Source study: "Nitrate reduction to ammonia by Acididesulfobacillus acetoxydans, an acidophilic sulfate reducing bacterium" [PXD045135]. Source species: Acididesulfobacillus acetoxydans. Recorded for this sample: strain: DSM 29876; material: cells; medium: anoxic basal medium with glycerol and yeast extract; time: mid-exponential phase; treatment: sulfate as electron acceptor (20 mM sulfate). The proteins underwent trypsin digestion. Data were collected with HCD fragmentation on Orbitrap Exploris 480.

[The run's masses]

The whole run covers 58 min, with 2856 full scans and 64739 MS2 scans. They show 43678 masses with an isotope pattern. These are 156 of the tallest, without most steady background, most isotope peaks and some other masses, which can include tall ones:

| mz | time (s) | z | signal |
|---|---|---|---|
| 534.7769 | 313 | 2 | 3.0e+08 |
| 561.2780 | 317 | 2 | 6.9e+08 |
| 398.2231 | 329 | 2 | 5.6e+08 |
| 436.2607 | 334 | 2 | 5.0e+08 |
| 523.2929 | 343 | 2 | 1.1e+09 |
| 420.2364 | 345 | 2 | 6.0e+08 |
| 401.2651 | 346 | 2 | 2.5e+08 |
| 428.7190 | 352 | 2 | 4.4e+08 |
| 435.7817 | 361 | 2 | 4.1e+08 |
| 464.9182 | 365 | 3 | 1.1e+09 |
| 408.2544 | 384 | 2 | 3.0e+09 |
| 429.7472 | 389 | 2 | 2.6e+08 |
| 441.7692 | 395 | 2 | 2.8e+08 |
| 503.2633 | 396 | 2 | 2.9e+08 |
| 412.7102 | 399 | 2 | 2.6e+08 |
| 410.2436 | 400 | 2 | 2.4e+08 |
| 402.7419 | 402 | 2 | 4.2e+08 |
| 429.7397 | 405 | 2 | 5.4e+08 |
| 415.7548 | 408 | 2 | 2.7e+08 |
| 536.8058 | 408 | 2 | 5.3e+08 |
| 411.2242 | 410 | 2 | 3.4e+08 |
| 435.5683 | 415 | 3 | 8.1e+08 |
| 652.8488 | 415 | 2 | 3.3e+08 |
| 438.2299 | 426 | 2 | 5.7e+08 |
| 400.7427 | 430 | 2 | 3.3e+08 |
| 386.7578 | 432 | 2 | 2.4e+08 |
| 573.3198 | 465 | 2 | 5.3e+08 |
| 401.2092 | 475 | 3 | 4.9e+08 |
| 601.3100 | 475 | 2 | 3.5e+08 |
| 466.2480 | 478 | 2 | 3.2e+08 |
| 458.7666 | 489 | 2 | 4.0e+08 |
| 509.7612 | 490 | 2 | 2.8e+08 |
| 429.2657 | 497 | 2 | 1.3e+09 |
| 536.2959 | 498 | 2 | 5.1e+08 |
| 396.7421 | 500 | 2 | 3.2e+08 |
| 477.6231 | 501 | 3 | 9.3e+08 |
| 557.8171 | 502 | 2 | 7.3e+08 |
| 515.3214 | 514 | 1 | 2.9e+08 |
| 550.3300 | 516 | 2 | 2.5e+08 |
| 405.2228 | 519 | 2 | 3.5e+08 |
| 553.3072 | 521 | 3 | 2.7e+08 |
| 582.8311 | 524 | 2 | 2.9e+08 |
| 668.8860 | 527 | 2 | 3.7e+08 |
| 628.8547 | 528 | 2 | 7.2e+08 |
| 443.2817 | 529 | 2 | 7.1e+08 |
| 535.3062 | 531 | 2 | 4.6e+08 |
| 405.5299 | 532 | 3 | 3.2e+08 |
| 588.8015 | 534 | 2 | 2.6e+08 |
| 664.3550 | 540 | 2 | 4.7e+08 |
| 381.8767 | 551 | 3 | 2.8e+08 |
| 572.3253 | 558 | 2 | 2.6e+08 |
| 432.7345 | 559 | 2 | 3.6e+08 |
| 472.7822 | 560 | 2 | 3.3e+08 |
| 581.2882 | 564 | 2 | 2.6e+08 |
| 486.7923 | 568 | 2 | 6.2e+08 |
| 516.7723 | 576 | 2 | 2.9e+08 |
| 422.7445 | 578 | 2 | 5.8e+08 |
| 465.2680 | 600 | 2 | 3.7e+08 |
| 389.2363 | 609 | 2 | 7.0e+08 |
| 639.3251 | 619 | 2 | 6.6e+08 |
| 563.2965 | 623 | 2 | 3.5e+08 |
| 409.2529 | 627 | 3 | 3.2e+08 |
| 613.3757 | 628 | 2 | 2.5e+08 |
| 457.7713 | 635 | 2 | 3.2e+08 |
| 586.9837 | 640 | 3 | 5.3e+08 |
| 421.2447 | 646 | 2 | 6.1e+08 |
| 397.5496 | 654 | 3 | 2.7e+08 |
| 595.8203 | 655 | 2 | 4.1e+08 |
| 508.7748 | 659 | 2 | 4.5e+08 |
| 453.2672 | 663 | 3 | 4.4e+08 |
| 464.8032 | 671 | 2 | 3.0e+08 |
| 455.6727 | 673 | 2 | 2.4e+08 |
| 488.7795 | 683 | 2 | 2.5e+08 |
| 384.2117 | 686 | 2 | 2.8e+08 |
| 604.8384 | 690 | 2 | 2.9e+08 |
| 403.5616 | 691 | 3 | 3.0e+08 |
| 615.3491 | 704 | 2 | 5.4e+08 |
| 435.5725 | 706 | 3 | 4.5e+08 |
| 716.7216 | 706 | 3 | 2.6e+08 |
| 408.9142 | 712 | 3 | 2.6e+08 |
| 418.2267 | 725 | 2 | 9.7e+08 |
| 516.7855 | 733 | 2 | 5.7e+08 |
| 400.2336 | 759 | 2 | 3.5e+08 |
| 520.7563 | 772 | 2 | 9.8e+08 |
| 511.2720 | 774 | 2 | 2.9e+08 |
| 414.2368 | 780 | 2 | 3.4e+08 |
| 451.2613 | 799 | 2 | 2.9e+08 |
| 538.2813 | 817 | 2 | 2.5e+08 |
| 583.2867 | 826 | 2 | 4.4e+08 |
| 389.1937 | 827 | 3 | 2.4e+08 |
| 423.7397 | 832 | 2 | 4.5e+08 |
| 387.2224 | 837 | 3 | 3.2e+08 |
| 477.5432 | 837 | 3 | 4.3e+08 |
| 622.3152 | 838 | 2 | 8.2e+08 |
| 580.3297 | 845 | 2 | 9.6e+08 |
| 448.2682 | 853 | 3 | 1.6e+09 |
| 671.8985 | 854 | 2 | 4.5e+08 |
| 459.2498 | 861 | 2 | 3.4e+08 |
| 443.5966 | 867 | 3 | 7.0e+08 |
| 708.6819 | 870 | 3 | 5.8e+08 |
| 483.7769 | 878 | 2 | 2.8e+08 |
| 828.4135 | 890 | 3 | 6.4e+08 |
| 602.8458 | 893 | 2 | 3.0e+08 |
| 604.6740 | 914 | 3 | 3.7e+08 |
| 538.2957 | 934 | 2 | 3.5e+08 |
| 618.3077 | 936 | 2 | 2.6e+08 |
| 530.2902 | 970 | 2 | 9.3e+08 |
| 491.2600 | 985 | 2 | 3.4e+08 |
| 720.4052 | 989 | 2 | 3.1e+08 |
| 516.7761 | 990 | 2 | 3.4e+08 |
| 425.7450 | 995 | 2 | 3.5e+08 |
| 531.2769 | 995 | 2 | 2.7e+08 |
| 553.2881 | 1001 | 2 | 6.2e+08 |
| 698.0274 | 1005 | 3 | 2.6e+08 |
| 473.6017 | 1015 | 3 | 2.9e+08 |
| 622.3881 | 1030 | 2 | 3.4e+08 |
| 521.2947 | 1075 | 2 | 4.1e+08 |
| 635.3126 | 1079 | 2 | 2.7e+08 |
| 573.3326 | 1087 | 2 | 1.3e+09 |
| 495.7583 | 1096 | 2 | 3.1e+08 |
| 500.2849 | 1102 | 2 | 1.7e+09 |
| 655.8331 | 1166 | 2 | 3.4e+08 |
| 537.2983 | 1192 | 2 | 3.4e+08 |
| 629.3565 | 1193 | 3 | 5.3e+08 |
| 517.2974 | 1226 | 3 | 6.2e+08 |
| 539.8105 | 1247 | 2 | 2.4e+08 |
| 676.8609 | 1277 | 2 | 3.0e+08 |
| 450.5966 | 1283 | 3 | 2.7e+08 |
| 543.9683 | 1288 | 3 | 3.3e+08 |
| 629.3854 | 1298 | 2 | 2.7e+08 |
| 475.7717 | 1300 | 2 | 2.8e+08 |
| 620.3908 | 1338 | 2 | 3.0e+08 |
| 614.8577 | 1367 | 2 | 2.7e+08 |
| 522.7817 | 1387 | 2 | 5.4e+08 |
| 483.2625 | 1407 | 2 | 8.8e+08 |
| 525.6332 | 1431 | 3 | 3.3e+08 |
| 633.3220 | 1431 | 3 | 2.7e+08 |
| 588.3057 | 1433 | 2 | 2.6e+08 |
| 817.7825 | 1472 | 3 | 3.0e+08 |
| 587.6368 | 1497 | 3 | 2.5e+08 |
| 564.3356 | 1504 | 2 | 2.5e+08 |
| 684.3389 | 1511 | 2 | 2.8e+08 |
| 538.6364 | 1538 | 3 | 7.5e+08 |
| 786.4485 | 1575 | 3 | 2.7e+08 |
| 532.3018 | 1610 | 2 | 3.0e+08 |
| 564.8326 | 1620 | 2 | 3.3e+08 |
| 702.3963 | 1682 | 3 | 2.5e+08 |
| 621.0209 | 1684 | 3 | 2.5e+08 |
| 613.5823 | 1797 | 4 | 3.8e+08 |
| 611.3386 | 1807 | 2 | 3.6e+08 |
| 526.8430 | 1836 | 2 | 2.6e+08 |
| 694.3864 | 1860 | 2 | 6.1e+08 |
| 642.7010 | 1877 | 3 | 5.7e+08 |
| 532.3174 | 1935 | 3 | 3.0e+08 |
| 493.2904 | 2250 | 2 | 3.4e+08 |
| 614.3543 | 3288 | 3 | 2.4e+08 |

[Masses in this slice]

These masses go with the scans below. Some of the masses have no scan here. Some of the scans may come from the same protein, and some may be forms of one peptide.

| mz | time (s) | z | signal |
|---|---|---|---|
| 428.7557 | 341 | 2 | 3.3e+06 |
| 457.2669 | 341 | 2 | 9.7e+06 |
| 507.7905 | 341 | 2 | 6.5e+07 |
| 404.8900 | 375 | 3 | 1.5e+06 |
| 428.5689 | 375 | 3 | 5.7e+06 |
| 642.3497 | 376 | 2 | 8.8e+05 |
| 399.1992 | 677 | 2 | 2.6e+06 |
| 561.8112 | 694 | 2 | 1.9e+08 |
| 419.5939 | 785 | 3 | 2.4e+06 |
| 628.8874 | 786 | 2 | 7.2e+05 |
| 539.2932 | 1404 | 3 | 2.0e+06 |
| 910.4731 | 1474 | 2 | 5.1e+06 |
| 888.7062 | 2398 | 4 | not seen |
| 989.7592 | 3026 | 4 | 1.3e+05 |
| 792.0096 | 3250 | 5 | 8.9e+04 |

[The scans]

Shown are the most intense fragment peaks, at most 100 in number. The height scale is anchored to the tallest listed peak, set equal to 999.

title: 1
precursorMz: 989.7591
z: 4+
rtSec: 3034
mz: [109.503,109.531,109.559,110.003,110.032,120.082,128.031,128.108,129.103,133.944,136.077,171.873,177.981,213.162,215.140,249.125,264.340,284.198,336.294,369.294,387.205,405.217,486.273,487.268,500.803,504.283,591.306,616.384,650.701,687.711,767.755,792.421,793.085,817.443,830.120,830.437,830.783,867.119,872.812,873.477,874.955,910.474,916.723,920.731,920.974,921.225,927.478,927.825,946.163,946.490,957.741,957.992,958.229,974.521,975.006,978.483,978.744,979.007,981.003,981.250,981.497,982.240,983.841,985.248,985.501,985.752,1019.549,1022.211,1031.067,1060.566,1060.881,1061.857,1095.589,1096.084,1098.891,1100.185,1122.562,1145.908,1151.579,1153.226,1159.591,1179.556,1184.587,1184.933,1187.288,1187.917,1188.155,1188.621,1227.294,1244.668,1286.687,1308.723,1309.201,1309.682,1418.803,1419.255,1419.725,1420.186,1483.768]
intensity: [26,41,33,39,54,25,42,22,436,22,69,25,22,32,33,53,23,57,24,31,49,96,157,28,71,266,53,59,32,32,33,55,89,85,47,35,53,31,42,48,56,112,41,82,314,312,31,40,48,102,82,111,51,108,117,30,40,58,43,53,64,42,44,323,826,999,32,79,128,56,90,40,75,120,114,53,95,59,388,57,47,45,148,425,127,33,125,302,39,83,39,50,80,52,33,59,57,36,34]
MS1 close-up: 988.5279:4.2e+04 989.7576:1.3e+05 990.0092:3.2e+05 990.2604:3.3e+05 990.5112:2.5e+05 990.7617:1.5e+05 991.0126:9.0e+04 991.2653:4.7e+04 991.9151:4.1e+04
Peak assignments: y6 616.384 | y9++ 500.803 | y15++ 817.443 | y16++ 874.955 | y17++ 910.474 | y18++ 974.521 | y19++ 1031.067 | y19+++ 687.711 | y20++ 1095.589 | y22+++ 792.421 | y23++ 1244.668 | y23+++ 830.120 | y24+++ 872.812 | y26+++ 946.163 | y28+++ 1022.211 | y30+++ 1098.891 | y31+++ 1122.562 | y32+++ 1151.579 | y33+++ 1184.587 | y34+++ 1227.294 | y34++++ 920.731 | b3 405.217 | b4 504.283 | b3-H2O 387.205 | b4-H2O 486.273 | a2 249.125 | precursor-H2O++++ 985.248 | precursor-NH3++++ 985.501 | imm. F 120.082 | imm. Y 136.077 | y34++++ M+1 920.974 | y34++++ M+2 921.225 | y26+++ M+1 946.490 | precursor-NH3++++ M+1 985.752 | y20++ M+1 1096.084
Proposed sequence: EFKVSADDVEGYQLGQEIKADVFQSGDRIDVVGVSR (confidence 99%)

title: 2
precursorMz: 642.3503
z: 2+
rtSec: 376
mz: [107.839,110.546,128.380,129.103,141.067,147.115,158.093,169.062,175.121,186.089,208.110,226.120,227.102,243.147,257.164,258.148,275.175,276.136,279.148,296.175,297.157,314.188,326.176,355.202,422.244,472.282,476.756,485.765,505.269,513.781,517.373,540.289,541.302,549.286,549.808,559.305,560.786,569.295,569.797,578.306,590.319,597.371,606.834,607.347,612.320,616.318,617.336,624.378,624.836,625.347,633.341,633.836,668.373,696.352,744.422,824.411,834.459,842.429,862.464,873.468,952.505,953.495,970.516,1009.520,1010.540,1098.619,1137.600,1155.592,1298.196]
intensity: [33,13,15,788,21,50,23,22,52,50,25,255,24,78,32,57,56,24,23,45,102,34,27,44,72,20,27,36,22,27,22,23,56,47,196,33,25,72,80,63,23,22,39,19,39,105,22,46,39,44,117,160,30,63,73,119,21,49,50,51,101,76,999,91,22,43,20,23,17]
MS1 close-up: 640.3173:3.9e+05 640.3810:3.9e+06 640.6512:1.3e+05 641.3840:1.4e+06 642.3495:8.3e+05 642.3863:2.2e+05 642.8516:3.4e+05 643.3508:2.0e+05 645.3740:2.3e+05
Peak assignments: y1 147.115 | y2 275.175 | y3 422.244 | y4 559.305 | y5 616.318 | y6 744.422 | y7 873.468 | y8 970.516 | y8++ 485.765 | y9 1098.619 | y9++ 549.808 | y10++ 606.834 | b2 186.089 | b3 314.188 | b5 540.289 | b6 668.373 | b8 862.464 | b9 1009.520 | b9++ 505.269 | b10 1137.600 | b10++ 569.295 | y1-H2O 129.103 | y2-H2O 257.164 | y2-NH3 258.148 | y8-H2O 952.505 | y8-NH3 953.495 | y8-H2O++ 476.756 | y9-NH3++ 541.302 | b2-NH3 169.062 | b3-H2O 296.175 | b3-NH3 297.157 | b6-NH3++ 326.176 | b10-NH3++ 560.786 | a2 158.093 | precursor-H2O++ 633.341 | precursor-NH3++ 633.836 | int NK 243.147 | int FQ 276.136 | int KPE 355.202 | int PEKGH 549.286 | int PEKGHF 696.352 | b10++ M+1 569.797
Proposed sequence: ANKPEKGHFQK (confidence 99%)

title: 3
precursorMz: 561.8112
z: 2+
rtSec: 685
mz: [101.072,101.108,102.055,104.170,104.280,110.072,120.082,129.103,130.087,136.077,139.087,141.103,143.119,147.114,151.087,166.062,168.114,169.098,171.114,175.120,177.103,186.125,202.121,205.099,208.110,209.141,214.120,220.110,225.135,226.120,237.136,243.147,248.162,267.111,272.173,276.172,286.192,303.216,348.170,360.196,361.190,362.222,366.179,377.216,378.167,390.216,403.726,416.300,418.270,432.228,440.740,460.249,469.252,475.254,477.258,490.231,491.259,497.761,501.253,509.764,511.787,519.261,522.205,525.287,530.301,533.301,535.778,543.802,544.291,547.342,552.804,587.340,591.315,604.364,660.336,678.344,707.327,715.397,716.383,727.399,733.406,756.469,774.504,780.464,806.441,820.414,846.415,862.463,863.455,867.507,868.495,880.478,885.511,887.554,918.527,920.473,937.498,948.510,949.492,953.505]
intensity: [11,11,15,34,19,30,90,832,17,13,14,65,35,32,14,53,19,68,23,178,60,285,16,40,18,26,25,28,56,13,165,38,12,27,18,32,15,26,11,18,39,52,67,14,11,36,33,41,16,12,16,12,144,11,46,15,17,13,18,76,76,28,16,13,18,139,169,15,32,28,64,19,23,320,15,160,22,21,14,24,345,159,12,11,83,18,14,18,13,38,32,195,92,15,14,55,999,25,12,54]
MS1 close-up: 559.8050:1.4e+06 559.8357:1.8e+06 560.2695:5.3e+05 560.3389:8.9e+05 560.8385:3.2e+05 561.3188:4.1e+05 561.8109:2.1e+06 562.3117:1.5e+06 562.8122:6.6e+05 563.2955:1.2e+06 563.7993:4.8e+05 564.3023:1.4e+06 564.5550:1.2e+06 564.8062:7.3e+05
Peak assignments: y1 175.120 | y2 303.216 | y3 416.300 | y4 547.342 | y5 604.364 | y6 733.406 | y7 880.478 | y7++ 440.740 | y8 937.498 | y8++ 469.252 | y9++ 533.301 | b2 186.125 | b3 243.147 | b4 390.216 | b5 519.261 | b7 707.327 | b8 820.414 | b9 948.510 | y2-NH3 286.192 | y5-NH3 587.340 | y6-H2O 715.397 | y6-NH3 716.383 | y7-H2O 862.463 | y7-NH3 863.455 | y7-NH3++ 432.228 | y8-NH3 920.473 | y8-H2O++ 460.249 | b2-H2O 168.114 | b2-NH3 169.098 | b3-H2O 225.135 | b3-NH3 226.120 | b5-H2O 501.253 | a4 362.222 | precursor-H2O++ 552.804 | int GF-CO 177.103 | int GF 205.099 | imm. K 101.108 | imm. E 102.055 | imm. F 120.082
Proposed sequence: GKGFEGMIKR (confidence 99%)

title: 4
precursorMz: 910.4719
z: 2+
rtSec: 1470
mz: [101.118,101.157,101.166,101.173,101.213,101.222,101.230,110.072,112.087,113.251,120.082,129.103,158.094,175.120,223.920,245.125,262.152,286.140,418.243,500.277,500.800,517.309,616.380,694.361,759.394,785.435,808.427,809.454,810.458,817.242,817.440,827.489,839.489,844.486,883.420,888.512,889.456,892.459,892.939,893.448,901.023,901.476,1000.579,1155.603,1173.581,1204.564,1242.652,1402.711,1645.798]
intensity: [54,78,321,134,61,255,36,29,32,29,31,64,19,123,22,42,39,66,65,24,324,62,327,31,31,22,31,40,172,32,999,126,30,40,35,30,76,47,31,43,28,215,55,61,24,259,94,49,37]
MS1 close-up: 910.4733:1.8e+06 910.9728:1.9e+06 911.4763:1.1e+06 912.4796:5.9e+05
Relative to scan 1, the neutral mass is about 2136.08 Da lighter. The peaks in common include scan 1's y6, y9++ and y15++.
Peak assignments: y1 175.120 | y2 262.152 | y4 418.243 | y5 517.309 | y6 616.380 | y8 844.486 | y9 1000.579 | y9++ 500.800 | y13++ 694.361 | y15++ 817.440 | b3 286.140 | b11 1204.564 | b13 1402.711 | b16 1645.798 | y1-NH3 158.094 | y2-NH3 245.125 | y5-NH3 500.277 | y11-NH3 1155.603 | y12-NH3 1242.652 | y14-NH3++ 759.394 | y15-H2O++ 808.427 | precursor-H2O++ 901.476 | imm. R-NH3 112.087 | imm. F 120.082
Proposed sequence: ADVFQSGDRIDVVGVSR (confidence 99%)

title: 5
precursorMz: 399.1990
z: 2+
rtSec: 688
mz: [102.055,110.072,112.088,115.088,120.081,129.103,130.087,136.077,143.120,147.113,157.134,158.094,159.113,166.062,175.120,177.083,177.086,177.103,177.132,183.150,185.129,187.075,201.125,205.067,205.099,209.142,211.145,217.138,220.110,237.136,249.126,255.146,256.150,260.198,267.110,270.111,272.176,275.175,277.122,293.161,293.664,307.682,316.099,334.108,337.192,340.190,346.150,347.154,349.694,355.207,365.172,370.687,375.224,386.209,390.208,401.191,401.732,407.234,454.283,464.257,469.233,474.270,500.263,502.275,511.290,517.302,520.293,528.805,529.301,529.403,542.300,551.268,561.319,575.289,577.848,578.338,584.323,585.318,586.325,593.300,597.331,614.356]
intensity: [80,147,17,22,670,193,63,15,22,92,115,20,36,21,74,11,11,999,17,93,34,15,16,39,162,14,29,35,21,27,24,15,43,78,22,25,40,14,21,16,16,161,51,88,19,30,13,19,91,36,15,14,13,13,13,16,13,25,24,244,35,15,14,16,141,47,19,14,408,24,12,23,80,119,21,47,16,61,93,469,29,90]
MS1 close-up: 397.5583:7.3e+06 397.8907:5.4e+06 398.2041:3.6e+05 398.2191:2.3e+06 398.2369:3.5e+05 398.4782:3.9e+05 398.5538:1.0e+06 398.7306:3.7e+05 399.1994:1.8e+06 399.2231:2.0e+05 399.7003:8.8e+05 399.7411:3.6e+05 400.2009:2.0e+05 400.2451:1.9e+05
Peak assignments: y1 147.113 | y2 260.198 | y3 407.234 | y4 464.257 | y5 593.300 | y6++ 370.687 | b2 205.099 | y1-H2O 129.103 | y1-NH3 130.087 | y3-NH3 390.208 | y5-CH4SO 529.301 | y5-H2O 575.289 | a2 177.103 | int GM(+15.99) 205.067 | int FE-CO 249.126 | int FE 277.122 | int EGM(+15.99)-H2O 316.099 | int EGM(+15.99) 334.108 | imm. E 102.055 | imm. F 120.081
Proposed sequence: GFEGM(+15.99)IK (confidence 99%)

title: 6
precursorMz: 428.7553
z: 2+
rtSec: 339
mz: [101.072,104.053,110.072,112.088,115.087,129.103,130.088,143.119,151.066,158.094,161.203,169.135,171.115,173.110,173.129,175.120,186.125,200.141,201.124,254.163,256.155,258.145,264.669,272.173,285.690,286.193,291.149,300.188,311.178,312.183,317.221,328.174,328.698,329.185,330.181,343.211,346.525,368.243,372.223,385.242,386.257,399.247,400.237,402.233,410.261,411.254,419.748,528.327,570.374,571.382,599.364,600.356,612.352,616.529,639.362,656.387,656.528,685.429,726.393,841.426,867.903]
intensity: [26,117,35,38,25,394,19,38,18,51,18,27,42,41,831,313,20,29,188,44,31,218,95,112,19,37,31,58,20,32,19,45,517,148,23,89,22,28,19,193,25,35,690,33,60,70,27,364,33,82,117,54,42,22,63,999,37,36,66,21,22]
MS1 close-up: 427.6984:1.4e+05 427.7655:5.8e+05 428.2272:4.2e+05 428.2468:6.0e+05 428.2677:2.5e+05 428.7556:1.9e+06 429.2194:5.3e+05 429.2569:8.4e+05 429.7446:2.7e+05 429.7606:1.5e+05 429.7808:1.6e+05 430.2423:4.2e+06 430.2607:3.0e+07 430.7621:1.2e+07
Peak assignments: y1 175.120 | y3 343.211 | y4 400.237 | y5 528.327 | y5++ 264.669 | y6 599.364 | y6++ 300.188 | y7 656.387 | y7++ 328.698 | y8++ 385.242 | b2 201.124 | b3 258.145 | b4 329.185 | y1-NH3 158.094 | y5-NH3++ 256.155 | y7-NH3 639.362 | b4-H2O 311.178 | a2 173.129 | precursor-H2O++ 419.748 | int LG-CO 143.119 | int LG 171.115 | int KG 186.125 | int AK 200.141 | imm. R-NH3 112.088
Proposed sequence: SLGAKGPAR (confidence 99%)

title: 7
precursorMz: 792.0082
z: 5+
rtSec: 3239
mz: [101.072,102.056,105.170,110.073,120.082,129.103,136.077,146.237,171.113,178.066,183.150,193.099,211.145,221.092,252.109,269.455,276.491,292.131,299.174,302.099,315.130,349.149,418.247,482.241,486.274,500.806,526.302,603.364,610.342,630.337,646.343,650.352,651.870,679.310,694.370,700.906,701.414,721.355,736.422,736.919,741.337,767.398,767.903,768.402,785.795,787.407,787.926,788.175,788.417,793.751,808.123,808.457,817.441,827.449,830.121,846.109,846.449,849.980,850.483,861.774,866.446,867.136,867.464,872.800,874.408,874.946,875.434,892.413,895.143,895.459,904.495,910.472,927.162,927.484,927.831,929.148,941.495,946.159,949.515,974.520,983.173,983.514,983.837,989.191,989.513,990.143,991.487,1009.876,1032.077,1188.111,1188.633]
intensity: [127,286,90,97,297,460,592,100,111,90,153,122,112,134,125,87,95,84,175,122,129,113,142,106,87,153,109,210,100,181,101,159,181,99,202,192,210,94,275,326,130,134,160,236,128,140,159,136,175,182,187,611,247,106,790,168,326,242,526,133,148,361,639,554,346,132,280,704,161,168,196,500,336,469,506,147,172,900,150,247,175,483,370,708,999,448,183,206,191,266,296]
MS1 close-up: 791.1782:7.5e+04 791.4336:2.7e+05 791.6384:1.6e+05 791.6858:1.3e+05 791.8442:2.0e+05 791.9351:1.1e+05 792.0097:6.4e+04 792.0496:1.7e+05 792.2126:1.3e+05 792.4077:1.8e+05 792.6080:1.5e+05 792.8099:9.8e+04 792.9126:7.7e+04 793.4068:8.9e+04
Same neutral mass as scan 1, in a different charge state, but 3 min later. The peaks in common include that scan's y9++, y15++, y16++, y17++, y18++, y23+++, y24+++ and y26+++.
Peak assignments: y4 418.247 | y9++ 500.806 | y12++ 630.337 | y13++ 694.370 | y14++ 767.903 | y15++ 817.441 | y16++ 874.946 | y17++ 910.472 | y18++ 974.520 | y22++ 1188.111 | y23+++ 830.121 | y24+++ 872.800 | y25+++ 927.162 | y26+++ 946.159 | y27+++ 989.191 | b8 892.413 | b9 991.487 | y8-NH3 827.449 | y16-NH3++ 866.446 | b4-H2O 486.274 | b8-H2O 874.408 | a1 102.056 | int QLG 299.174 | int ADD 302.099 | int GQE 315.130 | int GYQ 349.149 | imm. Q 101.072 | imm. F 120.082 | imm. Y 136.077 | y14++ M+1 768.402
Proposed sequence: EFKVSADDVEGYQLGQEIKADVFQSGDRIDVVGVSR (confidence 90%)

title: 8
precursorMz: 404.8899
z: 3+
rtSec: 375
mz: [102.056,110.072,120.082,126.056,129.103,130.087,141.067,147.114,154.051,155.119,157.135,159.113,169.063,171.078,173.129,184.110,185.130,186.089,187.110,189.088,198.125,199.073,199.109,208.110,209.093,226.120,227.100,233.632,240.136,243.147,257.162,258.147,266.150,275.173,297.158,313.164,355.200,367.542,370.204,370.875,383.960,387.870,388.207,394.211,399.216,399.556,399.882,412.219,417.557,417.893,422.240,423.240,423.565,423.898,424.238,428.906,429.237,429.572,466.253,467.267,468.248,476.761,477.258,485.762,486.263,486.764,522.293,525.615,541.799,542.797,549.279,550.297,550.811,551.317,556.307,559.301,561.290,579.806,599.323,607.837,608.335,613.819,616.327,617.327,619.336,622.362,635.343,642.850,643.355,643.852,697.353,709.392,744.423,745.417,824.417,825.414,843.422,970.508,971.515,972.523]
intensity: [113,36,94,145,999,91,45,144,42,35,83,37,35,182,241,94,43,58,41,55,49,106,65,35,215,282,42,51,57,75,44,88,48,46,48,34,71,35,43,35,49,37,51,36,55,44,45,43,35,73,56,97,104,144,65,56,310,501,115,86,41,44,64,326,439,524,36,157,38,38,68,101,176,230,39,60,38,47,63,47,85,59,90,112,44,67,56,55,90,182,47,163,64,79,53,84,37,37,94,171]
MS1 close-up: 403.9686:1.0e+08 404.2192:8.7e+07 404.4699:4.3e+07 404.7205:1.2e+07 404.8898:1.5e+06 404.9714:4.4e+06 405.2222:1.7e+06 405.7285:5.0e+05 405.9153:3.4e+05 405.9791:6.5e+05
Against scan 2, this peptide measures about 71.04 Da lighter. The two peak together, so the shorter may have broken off the longer in the ion source. Shared peaks include scan 2's y1, y2, y3, y4, y5, y6, y8 and y8++. Shifted by that mass: that scan's b3 to 243.147 (b2 here).
Peak assignments: y1 147.114 | y2 275.173 | y3 422.240 | y4 559.301 | y5 616.327 | y6 744.423 | y8 970.508 | y8++ 485.762 | b2 243.147 | y1-H2O 129.103 | y1-NH3 130.087 | y2-H2O 257.162 | y2-NH3 258.147 | y8-H2O++ 476.761 | b2-NH3 226.120 | precursor-NH3+++ 399.216 | imm. E 102.056 | imm. H 110.072 | imm. F 120.082
Proposed sequence: NKPEKGHFQK (confidence 99%)

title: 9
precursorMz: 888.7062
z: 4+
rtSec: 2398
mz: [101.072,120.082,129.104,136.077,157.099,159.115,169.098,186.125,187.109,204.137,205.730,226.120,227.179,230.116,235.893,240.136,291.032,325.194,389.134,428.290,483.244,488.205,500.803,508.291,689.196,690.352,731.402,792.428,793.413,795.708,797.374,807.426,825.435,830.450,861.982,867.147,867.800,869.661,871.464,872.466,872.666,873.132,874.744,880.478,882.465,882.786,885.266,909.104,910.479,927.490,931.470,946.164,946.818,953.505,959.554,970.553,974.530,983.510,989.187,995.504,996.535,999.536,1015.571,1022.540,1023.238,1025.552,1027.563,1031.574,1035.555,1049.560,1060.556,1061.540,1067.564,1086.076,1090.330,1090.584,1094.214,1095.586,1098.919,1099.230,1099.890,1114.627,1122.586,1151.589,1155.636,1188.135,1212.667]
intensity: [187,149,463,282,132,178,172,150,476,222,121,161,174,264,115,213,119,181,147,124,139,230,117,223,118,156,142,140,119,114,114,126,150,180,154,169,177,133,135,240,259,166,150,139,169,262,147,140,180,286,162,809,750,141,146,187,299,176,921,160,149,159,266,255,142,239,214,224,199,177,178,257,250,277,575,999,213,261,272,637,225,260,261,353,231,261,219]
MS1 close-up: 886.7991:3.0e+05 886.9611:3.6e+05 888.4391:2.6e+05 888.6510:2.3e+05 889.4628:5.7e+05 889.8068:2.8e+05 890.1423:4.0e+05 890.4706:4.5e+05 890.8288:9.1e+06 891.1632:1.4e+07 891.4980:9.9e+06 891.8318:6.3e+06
Compared with scan 7, this peptide measures about 404.21 Da lighter. The peaks in common include scan 7's y9++, y17++, y18++, y22++, y26+++ and y27+++. Shifted by that mass, divided by the ion's charge: scan 7's b8 to 488.205 (b5 here), y25+++ to 792.428 (y22+++ here).
Peak assignments: y7 731.402 | y9++ 500.803 | y17++ 910.479 | y18++ 974.530 | y20++ 1095.586 | y22++ 1188.135 | y22+++ 792.428 | y26+++ 946.164 | y27+++ 989.187 | y29+++ 1060.556 | y31+++ 1122.586 | y32+++ 1151.589 | b2 187.109 | b5 488.205 | y11-NH3 1155.636 | y19-NH3++ 1022.540 | b2-H2O 169.098 | b3-H2O 240.136 | a2 159.115 | int SADD 389.134 | imm. Q 101.072 | imm. F 120.082 | imm. Y 136.077
Proposed sequence: VSADDVEGYQLGQEIKADVFQSGDRIDVVGVSR (confidence 90%)

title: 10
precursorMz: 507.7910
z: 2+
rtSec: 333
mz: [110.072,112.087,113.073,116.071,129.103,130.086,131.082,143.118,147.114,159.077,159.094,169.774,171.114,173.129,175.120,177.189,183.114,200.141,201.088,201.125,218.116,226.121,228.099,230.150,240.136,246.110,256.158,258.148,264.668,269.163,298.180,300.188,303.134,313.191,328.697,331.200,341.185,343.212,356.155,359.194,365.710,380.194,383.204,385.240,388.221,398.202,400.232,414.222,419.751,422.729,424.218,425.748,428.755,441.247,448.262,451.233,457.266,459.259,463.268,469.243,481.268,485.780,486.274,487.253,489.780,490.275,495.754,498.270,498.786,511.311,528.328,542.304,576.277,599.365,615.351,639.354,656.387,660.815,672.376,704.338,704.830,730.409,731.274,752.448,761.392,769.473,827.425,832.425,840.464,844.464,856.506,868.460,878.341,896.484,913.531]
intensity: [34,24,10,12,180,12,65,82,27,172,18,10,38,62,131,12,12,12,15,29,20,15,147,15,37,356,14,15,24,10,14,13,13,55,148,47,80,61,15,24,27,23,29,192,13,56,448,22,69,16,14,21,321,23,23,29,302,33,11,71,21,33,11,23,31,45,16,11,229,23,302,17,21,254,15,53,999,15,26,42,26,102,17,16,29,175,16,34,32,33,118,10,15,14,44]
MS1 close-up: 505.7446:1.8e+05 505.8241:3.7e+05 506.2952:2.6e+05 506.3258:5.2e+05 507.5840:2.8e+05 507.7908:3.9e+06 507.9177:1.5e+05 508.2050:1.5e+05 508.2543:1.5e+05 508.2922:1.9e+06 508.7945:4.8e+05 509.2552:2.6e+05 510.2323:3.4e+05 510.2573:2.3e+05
Relative to scan 6, the neutral mass is about 158.07 Da heavier. The two peak together, so the shorter may have broken off the longer in the ion source. The peaks in common include scan 6's y4, y5, y5++, y6, y6++, y7, y7++ and y8++. Moved by the same mass: scan 6's b2 to 359.194 (b4 here), b4 to 487.253 (b6 here).
Peak assignments: y1 175.120 | y3 343.212 | y4 400.232 | y5 528.328 | y5++ 264.668 | y6 599.365 | y6++ 300.188 | y7 656.387 | y7++ 328.697 | y8 769.473 | y8++ 385.240 | y9 856.506 | y9++ 428.755 | y10 913.531 | y10++ 457.266 | b2 159.077 | b3 246.110 | b4 359.194 | b6 487.253 | b7 615.351 | b8 672.376 | b10 840.464 | y4-NH3 383.204 | y8-NH3 752.448 | y9-H2O++ 419.751 | y10-H2O++ 448.262 | b3-H2O 228.099 | b4-H2O 341.185 | b5-H2O 398.202 | b6-H2O 469.243 | a2 131.082 | a3 218.116 | a4 331.200 | a6 459.259 | precursor-H2O++ 498.786 | int LG-CO 143.118 | int LG 171.114 | int SL-CO 173.129 | int SL-H2O 183.114 | int AK 200.141 | int SL 201.125 | int GPA 226.121 | int GSL-H2O 240.136 | int GSL 258.148 | imm. R-NH3 112.087
Proposed sequence: TGSLGAKGPAR (confidence 99%)

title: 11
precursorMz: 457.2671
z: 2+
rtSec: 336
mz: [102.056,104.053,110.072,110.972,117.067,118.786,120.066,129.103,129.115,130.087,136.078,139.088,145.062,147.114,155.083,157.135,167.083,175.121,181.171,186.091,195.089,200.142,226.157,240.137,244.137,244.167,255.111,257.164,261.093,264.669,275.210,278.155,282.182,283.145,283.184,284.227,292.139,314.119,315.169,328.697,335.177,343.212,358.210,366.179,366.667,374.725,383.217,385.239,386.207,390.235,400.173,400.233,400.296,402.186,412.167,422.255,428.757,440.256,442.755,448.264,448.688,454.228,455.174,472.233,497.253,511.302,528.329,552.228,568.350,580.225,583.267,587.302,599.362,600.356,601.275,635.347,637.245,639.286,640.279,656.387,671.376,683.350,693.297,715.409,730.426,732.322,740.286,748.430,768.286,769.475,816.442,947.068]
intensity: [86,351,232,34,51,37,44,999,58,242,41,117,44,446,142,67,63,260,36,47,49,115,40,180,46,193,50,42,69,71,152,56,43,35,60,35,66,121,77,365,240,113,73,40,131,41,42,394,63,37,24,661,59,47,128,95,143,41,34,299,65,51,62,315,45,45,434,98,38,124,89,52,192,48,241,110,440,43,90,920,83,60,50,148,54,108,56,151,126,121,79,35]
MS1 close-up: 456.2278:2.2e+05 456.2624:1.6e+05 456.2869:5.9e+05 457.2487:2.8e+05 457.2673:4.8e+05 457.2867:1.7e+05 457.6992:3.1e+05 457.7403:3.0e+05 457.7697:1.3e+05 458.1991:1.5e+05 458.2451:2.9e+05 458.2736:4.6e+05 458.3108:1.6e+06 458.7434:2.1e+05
Compared with scan 6, the neutral mass is about 57.02 Da heavier. The two peak together, so the shorter may have broken off the longer in the ion source. Shared peaks include that scan's y3, y4, y5, y5++, y6, y7, y7++ and y8++. Moved by the same mass: that scan's b3 to 315.169 (b4 here), b4 to 386.207 (b5 here).
Peak assignments: y1 175.121 | y3 343.212 | y4 400.233 | y5 528.329 | y5++ 264.669 | y6 599.362 | y7 656.387 | y7++ 328.697 | y8 769.475 | y8++ 385.239 | y9++ 428.757 | b2 145.062 | b4 315.169 | b5 386.207 | y5-NH3 511.302 | b3-H2O 240.137 | a2 117.067 | a5 358.210 | precursor-H2O++ 448.264 | int GAK 257.164 | imm. R 129.115
Proposed sequence: GSLGAKGPAR (confidence 99%)

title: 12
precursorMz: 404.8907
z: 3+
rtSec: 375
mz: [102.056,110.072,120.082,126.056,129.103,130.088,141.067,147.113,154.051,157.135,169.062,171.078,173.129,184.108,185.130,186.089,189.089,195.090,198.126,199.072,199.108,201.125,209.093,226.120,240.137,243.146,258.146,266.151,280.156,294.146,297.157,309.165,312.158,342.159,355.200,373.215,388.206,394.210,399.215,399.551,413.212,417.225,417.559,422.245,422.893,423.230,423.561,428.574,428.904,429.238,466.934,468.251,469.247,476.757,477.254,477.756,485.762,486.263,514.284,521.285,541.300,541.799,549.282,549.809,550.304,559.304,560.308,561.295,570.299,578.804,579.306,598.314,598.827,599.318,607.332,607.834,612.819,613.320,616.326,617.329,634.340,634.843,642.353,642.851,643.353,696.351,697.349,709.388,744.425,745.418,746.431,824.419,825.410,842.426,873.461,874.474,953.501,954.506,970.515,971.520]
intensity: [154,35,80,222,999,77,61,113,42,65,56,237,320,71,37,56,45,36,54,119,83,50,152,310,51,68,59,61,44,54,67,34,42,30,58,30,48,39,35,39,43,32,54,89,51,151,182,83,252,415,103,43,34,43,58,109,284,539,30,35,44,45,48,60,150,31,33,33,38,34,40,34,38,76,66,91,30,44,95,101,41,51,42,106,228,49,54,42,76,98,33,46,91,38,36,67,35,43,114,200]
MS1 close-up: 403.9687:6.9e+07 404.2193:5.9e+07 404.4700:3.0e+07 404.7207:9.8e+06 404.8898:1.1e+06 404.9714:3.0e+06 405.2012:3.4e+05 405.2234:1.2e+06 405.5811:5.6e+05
The same precursor as scan 8 and at about the same time. The peaks in common include scan 8's b2, y1, y3, y4, y5, y6, y8 and y8++.
Peak assignments: y1 147.113 | y3 422.245 | y4 559.304 | y4++ 280.156 | y5 616.326 | y6 744.425 | y7 873.461 | y8 970.515 | y8++ 485.762 | y9++ 549.809 | b2 243.146 | b4 469.247 | y1-H2O 129.103 | y1-NH3 130.088 | y2-NH3 258.146 | y8-NH3 953.501 | y8-H2O++ 476.757 | y8-NH3++ 477.254 | y9-NH3++ 541.300 | b2-NH3 226.120 | precursor-NH3+++ 399.215 | imm. E 102.056 | imm. H 110.072 | imm. F 120.082 | precursor-NH3+++ M+1 399.551 | y9-NH3++ M+1 541.799 | y8-NH3 M+1 954.506
Proposed sequence: NKPEKGHFQK (confidence 99%)

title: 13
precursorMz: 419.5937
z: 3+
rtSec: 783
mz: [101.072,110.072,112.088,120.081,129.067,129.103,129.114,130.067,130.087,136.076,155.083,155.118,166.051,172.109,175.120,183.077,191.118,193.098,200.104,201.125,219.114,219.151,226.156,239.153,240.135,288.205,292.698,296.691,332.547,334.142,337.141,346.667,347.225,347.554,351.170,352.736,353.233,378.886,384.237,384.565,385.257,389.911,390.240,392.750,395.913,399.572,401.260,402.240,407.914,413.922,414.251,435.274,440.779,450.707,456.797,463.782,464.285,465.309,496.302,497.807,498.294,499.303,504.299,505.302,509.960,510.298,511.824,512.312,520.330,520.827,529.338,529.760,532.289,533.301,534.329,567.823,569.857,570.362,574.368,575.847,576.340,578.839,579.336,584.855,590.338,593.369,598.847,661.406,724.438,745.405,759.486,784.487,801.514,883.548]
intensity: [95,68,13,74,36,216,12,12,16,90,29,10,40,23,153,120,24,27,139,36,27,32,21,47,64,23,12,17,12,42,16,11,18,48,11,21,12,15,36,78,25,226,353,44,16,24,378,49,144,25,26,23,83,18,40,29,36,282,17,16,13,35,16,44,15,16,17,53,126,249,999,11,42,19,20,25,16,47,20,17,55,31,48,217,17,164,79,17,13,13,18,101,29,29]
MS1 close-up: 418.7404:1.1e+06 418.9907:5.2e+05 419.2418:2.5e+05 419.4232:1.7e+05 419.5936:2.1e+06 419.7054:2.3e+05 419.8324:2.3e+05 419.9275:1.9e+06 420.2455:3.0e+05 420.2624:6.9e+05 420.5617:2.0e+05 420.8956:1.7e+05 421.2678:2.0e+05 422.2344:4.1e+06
Peak assignments: y1 175.120 | y2 288.205 | y3 435.274 | y5++ 352.736 | y6 801.514 | y6++ 401.260 | y7++ 465.309 | y8++ 529.338 | y9++ 593.369 | y9+++ 395.913 | b2 200.104 | y6-NH3 784.487 | y6-NH3++ 392.750 | y7-NH3++ 456.797 | y8-NH3++ 520.827 | y9-NH3++ 584.855 | b2-NH3 183.077 | a2 172.109 | precursor-NH3+++ 413.922 | int KP 226.156 | imm. Q 101.072 | imm. R-NH3 112.088 | imm. F 120.081 | imm. R 129.114
Proposed sequence: AQQKPLRFLR (confidence 99%)

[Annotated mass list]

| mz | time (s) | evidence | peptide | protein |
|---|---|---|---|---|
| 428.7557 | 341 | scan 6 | SLGAKGPAR | rplC |
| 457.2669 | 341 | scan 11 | GSLGAKGPAR | rplC |
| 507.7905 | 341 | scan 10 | TGSLGAKGPAR | rplC |
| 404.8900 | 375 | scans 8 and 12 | NKPEKGHFQK | rplC |
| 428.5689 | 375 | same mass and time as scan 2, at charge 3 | ANKPEKGHFQK | rplC |
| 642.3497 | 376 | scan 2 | ANKPEKGHFQK | rplC |
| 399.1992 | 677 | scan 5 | GFEGM(+15.99)IK | rplC |
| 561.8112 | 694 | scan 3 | GKGFEGMIKR | rplC |
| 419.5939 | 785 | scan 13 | AQQKPLRFLR | rplC |
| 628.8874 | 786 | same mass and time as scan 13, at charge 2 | AQQKPLRFLR | rplC |
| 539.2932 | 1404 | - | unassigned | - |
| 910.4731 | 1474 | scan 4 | ADVFQSGDRIDVVGVSR | rplC |
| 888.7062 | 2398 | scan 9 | VSADDVEGYQLGQEIKADVFQSGDRIDVVGVSR | rplC |
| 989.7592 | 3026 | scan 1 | EFKVSADDVEGYQLGQEIKADVFQSGDRIDVVGVSR | rplC |
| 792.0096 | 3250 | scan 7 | EFKVSADDVEGYQLGQEIKADVFQSGDRIDVVGVSR | rplC |

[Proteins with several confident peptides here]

- Scans 1, 2, 3, 4, 5, 6, 7, 8, 9, 10, 11, 12 and 13: 11 peptides of Large ribosomal subunit protein uL3 (rplC, A0A8S0WWA4). These scans cover residues 61-127 and 145-155 of its 214 residues.